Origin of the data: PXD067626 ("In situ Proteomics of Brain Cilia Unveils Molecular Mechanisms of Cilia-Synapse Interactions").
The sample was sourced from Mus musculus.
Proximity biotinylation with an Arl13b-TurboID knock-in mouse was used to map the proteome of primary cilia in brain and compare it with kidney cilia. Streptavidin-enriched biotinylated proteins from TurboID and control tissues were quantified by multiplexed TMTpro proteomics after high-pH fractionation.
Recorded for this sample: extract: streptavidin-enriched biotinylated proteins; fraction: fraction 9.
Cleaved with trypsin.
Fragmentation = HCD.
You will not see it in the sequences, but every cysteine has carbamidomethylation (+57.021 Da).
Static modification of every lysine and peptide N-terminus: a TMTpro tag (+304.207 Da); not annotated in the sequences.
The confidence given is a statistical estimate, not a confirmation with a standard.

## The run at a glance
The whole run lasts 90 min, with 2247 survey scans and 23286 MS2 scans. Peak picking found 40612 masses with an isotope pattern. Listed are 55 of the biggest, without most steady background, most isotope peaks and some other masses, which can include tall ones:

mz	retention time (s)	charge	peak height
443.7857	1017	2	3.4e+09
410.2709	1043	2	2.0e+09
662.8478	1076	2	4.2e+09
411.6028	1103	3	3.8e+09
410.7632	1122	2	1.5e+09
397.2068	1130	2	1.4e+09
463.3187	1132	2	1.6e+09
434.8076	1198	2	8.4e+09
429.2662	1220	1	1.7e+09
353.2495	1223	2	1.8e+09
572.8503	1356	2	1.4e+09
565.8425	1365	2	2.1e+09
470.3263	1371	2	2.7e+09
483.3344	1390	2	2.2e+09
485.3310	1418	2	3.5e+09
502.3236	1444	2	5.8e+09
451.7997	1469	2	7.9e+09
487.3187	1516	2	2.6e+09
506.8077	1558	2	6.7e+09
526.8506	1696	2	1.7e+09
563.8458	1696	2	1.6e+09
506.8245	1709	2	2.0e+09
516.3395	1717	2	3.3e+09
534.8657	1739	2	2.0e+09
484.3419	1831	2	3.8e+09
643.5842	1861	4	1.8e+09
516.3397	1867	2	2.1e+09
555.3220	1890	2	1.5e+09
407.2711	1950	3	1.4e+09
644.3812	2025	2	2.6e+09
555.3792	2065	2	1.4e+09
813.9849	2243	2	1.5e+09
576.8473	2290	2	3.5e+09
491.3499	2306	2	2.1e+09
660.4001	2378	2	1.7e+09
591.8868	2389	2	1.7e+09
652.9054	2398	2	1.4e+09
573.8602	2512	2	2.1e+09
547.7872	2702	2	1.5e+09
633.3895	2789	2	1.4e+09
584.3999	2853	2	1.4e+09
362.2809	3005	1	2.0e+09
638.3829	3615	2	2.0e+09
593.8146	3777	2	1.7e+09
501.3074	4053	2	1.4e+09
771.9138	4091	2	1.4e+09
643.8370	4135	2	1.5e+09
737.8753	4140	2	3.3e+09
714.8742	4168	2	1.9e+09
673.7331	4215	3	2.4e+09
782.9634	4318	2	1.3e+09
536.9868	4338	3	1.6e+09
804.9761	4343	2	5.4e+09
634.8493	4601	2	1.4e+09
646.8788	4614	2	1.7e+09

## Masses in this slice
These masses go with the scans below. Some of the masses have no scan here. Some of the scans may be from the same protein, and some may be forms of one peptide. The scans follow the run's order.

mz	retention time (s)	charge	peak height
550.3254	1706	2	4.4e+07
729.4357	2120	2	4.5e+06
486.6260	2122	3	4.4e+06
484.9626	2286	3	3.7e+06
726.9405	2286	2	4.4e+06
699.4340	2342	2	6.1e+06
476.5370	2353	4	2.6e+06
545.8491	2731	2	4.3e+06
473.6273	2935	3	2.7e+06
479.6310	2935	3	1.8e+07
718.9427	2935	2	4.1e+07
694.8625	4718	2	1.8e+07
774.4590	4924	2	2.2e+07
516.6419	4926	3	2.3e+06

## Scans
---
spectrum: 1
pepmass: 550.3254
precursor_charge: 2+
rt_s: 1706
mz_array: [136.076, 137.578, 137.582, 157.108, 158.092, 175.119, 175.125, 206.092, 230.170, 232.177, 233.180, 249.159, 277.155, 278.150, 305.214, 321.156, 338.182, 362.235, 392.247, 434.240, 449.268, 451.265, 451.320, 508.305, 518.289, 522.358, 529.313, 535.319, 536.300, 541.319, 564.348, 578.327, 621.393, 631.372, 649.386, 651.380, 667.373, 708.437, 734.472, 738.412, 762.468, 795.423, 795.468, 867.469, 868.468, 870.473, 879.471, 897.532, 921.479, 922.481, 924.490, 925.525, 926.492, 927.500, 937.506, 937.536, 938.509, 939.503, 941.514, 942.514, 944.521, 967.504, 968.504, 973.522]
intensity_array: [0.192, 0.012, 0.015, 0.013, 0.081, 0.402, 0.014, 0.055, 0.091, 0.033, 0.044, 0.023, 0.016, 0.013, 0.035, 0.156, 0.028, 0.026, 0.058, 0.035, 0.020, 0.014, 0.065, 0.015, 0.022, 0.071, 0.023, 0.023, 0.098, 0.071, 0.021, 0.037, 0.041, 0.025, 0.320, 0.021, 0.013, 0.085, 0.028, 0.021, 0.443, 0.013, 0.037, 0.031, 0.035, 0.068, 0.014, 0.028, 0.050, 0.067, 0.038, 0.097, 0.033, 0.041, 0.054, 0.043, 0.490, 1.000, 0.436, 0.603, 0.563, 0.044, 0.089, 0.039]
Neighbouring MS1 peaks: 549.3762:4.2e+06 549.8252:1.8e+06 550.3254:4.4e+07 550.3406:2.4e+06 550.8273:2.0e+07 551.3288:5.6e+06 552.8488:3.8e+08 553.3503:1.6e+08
Proposed sequence: GSSLLYR
Match confidence: 99%
Interpreted peaks:
y1 +R 175.119
y2 +Y 338.182
y3 +L 451.265
y4 +L 564.348
y5 +S 651.380
y6 +S 738.412
b1 +G 362.235
b2 +S 449.268
b3 +S 536.300
b4 +L 649.386
b5 +L 762.468
b6 +Y 925.525
y1-H2O 157.108
y1-NH3 158.092
y2-NH3 321.156
y3-NH3 434.240
b3-H2O 518.289
b4-H2O 631.372
a3 508.305
a5 734.472
a6 897.532
precursor-H2O++ 541.319
imm(Y) 136.076
cleaved tag 305.214

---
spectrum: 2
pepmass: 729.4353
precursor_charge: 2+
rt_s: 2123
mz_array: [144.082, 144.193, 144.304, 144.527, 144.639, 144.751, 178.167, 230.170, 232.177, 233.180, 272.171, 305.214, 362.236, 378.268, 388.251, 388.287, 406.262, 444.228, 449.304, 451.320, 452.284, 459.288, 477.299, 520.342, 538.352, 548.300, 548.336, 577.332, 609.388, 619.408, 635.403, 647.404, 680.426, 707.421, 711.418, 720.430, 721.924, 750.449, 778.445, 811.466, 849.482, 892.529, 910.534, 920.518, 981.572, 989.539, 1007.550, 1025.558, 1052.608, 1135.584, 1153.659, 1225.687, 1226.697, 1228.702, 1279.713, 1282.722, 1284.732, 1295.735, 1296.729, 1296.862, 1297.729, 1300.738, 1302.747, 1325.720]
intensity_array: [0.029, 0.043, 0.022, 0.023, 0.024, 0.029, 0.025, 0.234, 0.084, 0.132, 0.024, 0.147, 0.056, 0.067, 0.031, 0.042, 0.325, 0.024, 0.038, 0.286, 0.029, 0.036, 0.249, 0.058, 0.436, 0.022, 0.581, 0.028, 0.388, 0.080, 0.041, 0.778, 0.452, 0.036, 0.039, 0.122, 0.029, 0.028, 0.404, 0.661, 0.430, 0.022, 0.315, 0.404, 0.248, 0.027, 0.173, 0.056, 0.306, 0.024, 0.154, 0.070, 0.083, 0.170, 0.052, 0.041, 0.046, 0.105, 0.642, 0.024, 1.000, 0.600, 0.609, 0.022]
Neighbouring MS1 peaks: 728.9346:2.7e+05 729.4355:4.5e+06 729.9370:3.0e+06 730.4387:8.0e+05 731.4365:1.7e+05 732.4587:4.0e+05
Proposed sequence: TAAVMAASK
Match confidence: 99%
Interpreted peaks:
y1 +K 451.320
y2 +S 538.352
y3 +A 609.388
y4 +A 680.426
y5 +M 811.466
y6 +V 910.534
y7 +A 981.572
y8 +A 1052.608
b1 +T 406.262
b2 +A 477.299
b3 +A 548.336
b4 +V 647.404
b5 +M 778.445
b6 +A 849.482
b7 +A 920.518
b8 +S 1007.550
y6-H2O 892.529
b2-H2O 459.288
b8-H2O 989.539
a1 378.268
a2 449.304
a3 520.342
a4 619.408
a5 750.449
precursor-H2O++ 720.430
cleaved tag 305.214

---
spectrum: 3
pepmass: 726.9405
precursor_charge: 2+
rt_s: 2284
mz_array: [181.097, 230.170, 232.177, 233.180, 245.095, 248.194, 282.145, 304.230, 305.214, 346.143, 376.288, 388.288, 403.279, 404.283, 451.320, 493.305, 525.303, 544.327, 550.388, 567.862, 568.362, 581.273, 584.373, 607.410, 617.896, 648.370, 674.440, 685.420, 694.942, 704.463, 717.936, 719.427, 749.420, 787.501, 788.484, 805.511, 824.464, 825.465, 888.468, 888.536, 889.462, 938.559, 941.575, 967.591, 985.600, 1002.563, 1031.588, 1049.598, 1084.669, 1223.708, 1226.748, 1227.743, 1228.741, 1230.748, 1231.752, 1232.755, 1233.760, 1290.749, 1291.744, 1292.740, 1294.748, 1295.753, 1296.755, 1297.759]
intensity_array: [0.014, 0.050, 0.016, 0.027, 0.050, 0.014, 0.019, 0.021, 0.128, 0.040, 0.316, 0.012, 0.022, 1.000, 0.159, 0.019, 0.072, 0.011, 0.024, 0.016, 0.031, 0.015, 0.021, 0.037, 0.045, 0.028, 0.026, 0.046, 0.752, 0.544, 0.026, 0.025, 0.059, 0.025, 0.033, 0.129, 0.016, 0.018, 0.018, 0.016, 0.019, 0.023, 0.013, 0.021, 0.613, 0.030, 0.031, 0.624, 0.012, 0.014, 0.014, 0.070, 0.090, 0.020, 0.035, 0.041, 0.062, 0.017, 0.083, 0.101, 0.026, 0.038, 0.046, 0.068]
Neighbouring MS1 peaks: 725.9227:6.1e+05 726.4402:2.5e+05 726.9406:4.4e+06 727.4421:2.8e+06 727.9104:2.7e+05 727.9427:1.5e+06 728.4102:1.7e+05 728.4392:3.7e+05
Proposed sequence: VPM(ox)TPGVK
Match confidence: 99%
Interpreted peaks:
y1 +K 451.320
y2 +V 550.388
y3 +G 607.410
y4 +P 704.463
y5 +T 805.511
y7 +PM(ox) 1049.598
y7++ 525.303
b1 +V 404.283
b3 +PM(ox) 648.370
b4 +T 749.420
b7 +PGV 1002.563
y5-H2O 787.501
y5-NH3 788.484
y7-CH4SO 985.600
y7-H2O 1031.588
y7-CH4SO++ 493.305
b3-CH4SO 584.373
b4-CH4SO 685.420
b7-CH4SO 938.559
a1 376.288
precursor-CH4SO++ 694.942
precursor-H2O++ 717.936
internal-PM(ox) 245.095
internal-PM(ox)T 346.143
cleaved tag 305.214

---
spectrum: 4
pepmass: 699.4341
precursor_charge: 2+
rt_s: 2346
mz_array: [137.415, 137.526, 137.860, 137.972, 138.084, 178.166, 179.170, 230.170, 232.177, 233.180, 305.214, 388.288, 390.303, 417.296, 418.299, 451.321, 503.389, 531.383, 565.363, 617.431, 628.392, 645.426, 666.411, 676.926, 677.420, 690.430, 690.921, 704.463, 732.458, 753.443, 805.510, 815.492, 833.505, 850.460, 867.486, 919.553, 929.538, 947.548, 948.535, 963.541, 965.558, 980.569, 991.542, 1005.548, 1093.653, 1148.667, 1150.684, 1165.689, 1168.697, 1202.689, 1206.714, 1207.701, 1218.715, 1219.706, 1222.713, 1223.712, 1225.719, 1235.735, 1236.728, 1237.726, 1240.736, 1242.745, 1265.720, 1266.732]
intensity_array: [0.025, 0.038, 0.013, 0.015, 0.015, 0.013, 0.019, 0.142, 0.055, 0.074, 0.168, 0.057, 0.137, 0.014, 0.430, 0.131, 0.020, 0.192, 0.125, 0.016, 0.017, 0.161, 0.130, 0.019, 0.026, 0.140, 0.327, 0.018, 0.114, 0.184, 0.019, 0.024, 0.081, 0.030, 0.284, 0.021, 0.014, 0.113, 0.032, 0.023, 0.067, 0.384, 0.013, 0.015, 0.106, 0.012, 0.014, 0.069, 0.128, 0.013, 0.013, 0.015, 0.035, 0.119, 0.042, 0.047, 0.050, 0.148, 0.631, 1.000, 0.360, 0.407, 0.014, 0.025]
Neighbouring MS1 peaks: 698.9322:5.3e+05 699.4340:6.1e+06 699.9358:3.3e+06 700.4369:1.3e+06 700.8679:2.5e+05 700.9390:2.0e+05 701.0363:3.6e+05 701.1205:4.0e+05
Proposed sequence: LLNSTNK
Match confidence: 99%
Interpreted peaks:
y1 +K 451.321
y2 +N 565.363
y3 +T 666.411
y4 +S 753.443
y5 +N 867.486
y6 +L 980.569
b1 +L 418.299
b2 +L 531.383
b3 +N 645.426
b4 +S 732.458
b5 +T 833.505
b6 +N 947.548
y5-NH3 850.460
y6-NH3 963.541
b5-H2O 815.492
b6-H2O 929.538
a1 390.303
a2 503.389
a3 617.431
a4 704.463
a5 805.510
a6 919.553
precursor-H2O++ 690.430
precursor-NH3++ 690.921
cleaved tag 305.214

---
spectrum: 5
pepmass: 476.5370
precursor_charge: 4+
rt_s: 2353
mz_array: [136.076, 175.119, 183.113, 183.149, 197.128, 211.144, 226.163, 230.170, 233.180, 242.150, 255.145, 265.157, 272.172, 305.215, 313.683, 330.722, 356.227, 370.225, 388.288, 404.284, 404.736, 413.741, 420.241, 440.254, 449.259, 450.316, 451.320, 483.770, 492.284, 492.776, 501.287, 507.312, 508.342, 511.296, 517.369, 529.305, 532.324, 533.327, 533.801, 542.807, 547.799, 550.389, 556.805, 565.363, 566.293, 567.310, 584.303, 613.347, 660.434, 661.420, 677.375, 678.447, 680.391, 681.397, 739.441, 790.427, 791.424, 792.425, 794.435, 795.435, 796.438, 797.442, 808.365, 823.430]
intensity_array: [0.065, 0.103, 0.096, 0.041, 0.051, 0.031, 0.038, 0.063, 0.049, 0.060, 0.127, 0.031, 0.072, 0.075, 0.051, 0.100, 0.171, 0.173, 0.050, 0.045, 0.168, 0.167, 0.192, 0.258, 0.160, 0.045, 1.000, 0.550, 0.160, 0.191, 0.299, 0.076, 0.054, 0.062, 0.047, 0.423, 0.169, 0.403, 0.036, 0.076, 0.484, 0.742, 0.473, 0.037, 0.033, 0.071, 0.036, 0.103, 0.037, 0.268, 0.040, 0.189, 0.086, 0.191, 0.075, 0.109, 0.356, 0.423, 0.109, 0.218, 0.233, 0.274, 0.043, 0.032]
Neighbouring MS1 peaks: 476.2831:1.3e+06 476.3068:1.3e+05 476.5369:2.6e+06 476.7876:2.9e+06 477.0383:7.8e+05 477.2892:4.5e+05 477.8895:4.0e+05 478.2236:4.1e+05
Proposed sequence: SHPLSASQIQVK
Match confidence: 99%
Interpreted peaks:
y1 +K 451.320
y1++ 226.163
y2 +V 550.389
y3 +Q 678.447
b2 +SH 529.305
b2++ 265.157
b3++ +P 313.683
b4 +L 739.441
b4++ 370.225
b5++ +S 413.741
b6++ +A 449.259
b7++ +S 492.776
b8++ +Q 556.805
b9++ +I 613.347
b10++ +Q 677.375
y3-H2O 660.434
y3-NH3 661.420
b2-H2O 511.296
b5-H2O++ 404.736
b6-H2O++ 440.254
b7-H2O++ 483.770
b8-H2O++ 547.799
internal-PL-CO 183.149
internal-PL 211.144
internal-QI 242.150
internal-PLSASQ 584.303
cleaved tag 305.215

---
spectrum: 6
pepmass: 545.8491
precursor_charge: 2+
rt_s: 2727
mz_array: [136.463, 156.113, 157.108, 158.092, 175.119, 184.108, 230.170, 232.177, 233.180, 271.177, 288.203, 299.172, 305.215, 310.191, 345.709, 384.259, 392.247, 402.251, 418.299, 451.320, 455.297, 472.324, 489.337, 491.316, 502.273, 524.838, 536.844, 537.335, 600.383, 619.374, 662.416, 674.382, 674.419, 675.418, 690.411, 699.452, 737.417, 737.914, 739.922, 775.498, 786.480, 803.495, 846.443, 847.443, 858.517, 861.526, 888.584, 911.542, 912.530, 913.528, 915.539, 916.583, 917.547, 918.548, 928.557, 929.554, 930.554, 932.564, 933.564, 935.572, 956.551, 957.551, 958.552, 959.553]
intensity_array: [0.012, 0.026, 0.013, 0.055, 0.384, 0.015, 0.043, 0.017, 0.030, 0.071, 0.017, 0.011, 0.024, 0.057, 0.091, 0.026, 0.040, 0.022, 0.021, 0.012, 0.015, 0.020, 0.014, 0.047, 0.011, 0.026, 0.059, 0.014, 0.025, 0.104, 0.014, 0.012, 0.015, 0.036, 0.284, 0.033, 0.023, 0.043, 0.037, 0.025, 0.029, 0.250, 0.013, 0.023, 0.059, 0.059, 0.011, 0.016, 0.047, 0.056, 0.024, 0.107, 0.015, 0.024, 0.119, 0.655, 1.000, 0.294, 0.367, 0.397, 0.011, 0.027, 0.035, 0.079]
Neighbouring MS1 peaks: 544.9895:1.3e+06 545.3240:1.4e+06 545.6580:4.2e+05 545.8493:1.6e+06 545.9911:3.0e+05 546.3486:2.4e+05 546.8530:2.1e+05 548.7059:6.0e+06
Proposed sequence: SVQALLR
Match confidence: 99%
Interpreted peaks:
y1 +R 175.119
y2 +L 288.203
y4 +AL 472.324
y5 +Q 600.383
y6 +V 699.452
b1 +S 392.247
b2 +V 491.316
b3 +Q 619.374
b4 +A 690.411
b5 +L 803.495
b6 +L 916.583
y1-H2O 157.108
y1-NH3 158.092
y2-NH3 271.177
y3-NH3 384.259
y4-NH3 455.297
a4 662.416
a5 775.498
a6 888.584
precursor-H2O++ 536.844
precursor-NH3++ 537.335
internal-VQA 299.172
cleaved tag 305.215

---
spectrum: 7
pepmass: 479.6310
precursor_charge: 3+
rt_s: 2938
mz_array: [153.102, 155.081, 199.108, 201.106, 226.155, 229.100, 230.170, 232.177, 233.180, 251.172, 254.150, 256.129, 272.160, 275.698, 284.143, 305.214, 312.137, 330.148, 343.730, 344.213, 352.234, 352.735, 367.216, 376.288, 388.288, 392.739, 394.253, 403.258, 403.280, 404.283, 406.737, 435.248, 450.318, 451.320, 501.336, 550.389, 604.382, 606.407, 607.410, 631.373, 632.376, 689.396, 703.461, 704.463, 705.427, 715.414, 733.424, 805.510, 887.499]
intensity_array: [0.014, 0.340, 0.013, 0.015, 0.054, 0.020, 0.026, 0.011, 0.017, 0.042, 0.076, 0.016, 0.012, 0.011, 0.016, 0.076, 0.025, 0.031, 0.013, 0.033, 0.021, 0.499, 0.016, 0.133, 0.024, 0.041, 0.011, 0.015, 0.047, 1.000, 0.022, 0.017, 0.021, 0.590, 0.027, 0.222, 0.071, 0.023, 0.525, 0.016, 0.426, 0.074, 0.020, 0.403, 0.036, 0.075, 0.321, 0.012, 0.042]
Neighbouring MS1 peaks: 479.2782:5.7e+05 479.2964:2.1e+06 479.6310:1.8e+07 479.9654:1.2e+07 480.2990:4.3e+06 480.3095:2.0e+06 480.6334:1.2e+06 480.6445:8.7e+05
Relative to scan 3, this peptide measures about 16.00 Da lighter. Recurring here: scan 3's b1, y1, y2, y3, y4 and y5. Moved by the same mass: scan 3's b3 to 632.376, b4 to 733.424.
Proposed sequence: VPMTPGVK
Match confidence: 99%
Interpreted peaks:
y1 +K 451.320
y2 +V 550.389
y2++ 275.698
y3 +G 607.410
y4 +P 704.463
y4++ 352.735
y5 +T 805.510
y5++ 403.258
b1 +V 404.283
b2 +P 501.336
b3 +M 632.376
b4 +T 733.424
b6 +PG 887.499
y5-H2O++ 394.253
b4-H2O 715.414
a1 376.288
a3 604.382
a4 705.427
internal-PG 155.081
internal-TP 199.108
internal-PM-CO 201.106
internal-PM 229.100
internal-PGV 254.150
internal-TPG 256.129
internal-PMT-H2O 312.137
internal-PMT 330.148
cleaved tag 305.214

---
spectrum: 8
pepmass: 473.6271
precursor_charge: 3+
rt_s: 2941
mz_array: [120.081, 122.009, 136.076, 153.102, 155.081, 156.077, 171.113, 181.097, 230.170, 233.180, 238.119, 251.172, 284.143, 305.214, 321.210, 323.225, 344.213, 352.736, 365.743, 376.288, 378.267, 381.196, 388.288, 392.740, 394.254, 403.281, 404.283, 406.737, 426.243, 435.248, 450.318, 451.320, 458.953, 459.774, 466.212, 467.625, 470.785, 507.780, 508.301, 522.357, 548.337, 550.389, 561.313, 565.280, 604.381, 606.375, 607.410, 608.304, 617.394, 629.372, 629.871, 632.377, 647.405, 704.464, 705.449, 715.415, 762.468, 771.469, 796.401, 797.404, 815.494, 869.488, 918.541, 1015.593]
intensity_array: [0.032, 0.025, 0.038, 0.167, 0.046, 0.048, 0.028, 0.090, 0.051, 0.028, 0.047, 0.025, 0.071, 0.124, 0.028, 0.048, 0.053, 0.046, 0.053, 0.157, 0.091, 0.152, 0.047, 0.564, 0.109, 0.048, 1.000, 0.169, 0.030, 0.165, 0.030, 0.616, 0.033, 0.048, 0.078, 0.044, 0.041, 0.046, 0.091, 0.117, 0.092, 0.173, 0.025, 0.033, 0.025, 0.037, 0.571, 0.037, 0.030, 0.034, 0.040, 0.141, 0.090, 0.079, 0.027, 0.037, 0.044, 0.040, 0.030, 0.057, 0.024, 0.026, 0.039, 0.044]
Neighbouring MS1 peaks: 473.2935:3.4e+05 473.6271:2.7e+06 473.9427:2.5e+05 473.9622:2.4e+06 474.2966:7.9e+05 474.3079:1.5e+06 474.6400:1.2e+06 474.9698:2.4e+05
Relative to scan 7, this peptide measures about 18.01 Da lighter. Recurring here: that scan's b1, b3, y1, y2, y3, y4 and y4++. Moved by the same mass, divided by the ion's charge: scan 7's b4 to 715.415, b6 to 869.488, y5++ to 394.254.
Proposed sequence: VPMT(-h2o)PGVK
Match confidence: 90%
Interpreted peaks:
y1 +K 451.320
y2 +V 550.389
y3 +G 607.410
y4 +P 704.464
y4++ 352.736
y5++ +T(-h2o) 394.254
y6 +M 918.541
y6++ 459.774
y7 +P 1015.593
y7++ 508.301
b1 +V 404.283
b3 +PM 632.377
b4 +T(-h2o) 715.415
b6 +PG 869.488
a1 376.288
a3 604.381
precursor-H2O+++ 467.625
internal-T(-h2o)P-CO 153.102
internal-PG 155.081
internal-T(-h2o)P 181.097
internal-T(-h2o)PG 238.119
internal-PMT(-h2o)PG 466.212
internal-PMT(-h2o)PGV 565.280
cleaved tag 305.214

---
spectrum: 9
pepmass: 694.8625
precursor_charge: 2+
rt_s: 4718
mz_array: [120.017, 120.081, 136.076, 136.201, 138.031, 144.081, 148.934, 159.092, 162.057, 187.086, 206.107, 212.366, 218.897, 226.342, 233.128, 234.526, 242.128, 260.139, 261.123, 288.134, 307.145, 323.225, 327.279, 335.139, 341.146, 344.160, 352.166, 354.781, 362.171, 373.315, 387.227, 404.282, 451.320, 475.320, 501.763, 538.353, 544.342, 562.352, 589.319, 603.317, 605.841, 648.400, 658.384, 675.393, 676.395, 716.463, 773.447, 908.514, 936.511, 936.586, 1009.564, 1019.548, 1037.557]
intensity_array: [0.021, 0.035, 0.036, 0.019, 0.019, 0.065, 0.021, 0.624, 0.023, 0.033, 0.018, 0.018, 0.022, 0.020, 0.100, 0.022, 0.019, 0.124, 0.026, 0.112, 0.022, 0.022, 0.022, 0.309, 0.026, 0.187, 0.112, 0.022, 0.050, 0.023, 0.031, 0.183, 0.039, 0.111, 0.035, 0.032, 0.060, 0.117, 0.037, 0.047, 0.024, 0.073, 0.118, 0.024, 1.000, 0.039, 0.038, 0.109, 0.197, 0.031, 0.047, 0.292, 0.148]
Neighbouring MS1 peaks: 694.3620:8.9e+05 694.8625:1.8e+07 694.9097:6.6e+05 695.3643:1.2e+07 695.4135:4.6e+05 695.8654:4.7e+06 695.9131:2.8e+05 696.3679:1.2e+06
Proposed sequence: VASNPYTWF
Match confidence: 99%
Interpreted peaks:
y2 +WF 352.166
b1 +V 404.282
b2 +A 475.320
b3 +S 562.352
b4 +N 676.395
b5 +P 773.447
b6 +Y 936.511
b7 +T 1037.557
b3-H2O 544.342
b4-H2O 658.384
b7-H2O 1019.548
a4 648.400
a6 908.514
a7 1009.564
internal-PY-CO 233.128
internal-TW-CO 260.139
internal-PY 261.123
internal-TW 288.134
internal-PYT-H2O 344.160
internal-PYT 362.171
imm(F) 120.081
imm(Y) 136.076
imm(W) 159.092

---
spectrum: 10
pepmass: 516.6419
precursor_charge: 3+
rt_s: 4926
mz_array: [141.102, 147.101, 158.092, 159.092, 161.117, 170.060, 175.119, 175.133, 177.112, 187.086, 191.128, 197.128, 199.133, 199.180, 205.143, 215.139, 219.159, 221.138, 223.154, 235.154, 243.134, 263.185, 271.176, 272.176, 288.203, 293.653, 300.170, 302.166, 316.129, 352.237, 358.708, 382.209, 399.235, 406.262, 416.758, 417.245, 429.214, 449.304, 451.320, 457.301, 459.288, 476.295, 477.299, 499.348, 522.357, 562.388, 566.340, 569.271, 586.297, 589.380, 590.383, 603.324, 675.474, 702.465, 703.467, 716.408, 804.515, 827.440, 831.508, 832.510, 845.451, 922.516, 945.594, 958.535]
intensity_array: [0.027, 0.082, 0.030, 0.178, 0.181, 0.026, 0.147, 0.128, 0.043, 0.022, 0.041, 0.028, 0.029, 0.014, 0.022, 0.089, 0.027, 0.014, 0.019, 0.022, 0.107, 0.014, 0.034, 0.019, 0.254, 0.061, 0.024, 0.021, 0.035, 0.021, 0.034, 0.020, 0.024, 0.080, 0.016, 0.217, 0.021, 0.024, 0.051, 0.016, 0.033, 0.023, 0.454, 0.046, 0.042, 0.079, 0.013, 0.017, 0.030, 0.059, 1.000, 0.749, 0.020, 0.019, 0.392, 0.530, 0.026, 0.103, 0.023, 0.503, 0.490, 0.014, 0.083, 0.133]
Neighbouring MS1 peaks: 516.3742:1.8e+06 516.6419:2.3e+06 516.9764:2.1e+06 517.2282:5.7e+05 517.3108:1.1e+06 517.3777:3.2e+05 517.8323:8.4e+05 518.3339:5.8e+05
Proposed sequence: TALLELWELR
Match confidence: 99%
Interpreted peaks:
y1 +R 175.119
y2 +L 288.203
y3 +E 417.245
y4 +W 603.324
y4++ 302.166
y5 +L 716.408
y5++ 358.708
y6 +E 845.451
y7 +L 958.535
b1 +T 406.262
b2 +A 477.299
b3 +L 590.383
b4 +L 703.467
b5 +E 832.510
b6 +L 945.594
y1-NH3 158.092
y2-NH3 271.176
y3-H2O 399.235
y4-NH3 586.297
y4-NH3++ 293.653
y6-H2O 827.440
b2-H2O 459.288
a2 449.304
a3 562.388
a4 675.474
a5 804.515
internal-LE-CO 215.139
internal-LE 243.134
internal-LW-CO 272.176
internal-LW 300.170
internal-WE 316.129
internal-ELW 429.214
imm(W) 159.092

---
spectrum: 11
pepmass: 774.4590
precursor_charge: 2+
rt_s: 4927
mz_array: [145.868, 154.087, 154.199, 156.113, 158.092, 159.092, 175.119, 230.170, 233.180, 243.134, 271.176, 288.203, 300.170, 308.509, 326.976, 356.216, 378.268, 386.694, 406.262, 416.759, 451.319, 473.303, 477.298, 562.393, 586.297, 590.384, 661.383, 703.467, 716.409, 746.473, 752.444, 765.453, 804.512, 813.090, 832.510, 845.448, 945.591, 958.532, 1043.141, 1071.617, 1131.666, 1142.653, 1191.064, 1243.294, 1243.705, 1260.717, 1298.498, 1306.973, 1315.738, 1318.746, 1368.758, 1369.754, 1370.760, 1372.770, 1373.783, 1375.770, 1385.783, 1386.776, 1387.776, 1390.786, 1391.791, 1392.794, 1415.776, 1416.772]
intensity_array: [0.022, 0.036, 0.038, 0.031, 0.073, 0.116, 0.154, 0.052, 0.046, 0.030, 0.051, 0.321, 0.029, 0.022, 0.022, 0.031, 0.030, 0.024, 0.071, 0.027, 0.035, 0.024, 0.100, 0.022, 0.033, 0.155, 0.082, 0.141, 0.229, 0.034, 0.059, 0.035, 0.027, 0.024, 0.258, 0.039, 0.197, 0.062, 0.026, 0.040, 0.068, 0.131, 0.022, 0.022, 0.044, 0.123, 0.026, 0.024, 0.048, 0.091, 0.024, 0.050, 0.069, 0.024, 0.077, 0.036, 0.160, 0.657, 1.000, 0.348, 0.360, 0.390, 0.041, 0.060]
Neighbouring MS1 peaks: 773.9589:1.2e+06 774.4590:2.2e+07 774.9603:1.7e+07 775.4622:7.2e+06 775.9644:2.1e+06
Same neutral mass as scan 10, at another charge and at about the same time. Shared peaks include that scan's b4, b5, b6, y1, y2, y5, y6 and y7.
Proposed sequence: TALLELWELR
Match confidence: 99%
Interpreted peaks:
y1 +R 175.119
y2 +L 288.203
y5 +LWE 716.409
y6 +E 845.448
y7 +L 958.532
y8 +L 1071.617
y9 +A 1142.653
b1 +T 406.262
b2 +A 477.298
b3 +L 590.384
b4 +L 703.467
b5 +E 832.510
b6 +L 945.591
b7 +W 1131.666
b8 +E 1260.717
y1-NH3 158.092
y2-NH3 271.176
y4-NH3 586.297
a1 378.268
a3 562.393
a5 804.512
precursor-H2O++ 765.453
internal-LLE 356.216
imm(W) 159.092

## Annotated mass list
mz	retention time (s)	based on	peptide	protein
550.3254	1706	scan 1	GSSLLYR	Reep1 (or a close relative)
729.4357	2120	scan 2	TAAVMAASK	Reep1
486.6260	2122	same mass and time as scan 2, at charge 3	TAAVMAASK	Reep1
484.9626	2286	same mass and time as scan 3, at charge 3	VPM(ox)TPGVK	Atp2a2
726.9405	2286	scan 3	VPM(ox)TPGVK	Atp2a2
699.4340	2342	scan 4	LLNSTNK	Sptan1
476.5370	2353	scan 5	SHPLSASQIQVK	Sptan1
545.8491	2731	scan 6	SVQALLR	Sptan1
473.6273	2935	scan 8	VPMT(-h2o)PGVK	Atp2a2
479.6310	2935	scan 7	VPMTPGVK	Atp2a2
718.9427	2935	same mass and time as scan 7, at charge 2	VPMTPGVK	Atp2a2
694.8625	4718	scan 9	VASNPYTWF	Sptan1
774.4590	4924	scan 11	TALLELWELR	Sptan1
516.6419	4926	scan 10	TALLELWELR	Sptan1

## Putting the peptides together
- Scans 1 and 2: 2 peptides of Receptor expression-enhancing protein 1 (Reep1, Q8BGH4). These scans cover residues 83-89 and 131-139 of its 201 residues. 1 of the peptides could also come from a close relative.
- Scans 4, 5, 6, 9, 10 and 11: 5 peptides of Spectrin alpha chain, non-erythrocytic 1 (Sptan1, P16546). These scans cover residues 289-295, 324-335, 450-459, 996-1002 and 2162-2170 of its 2472 residues.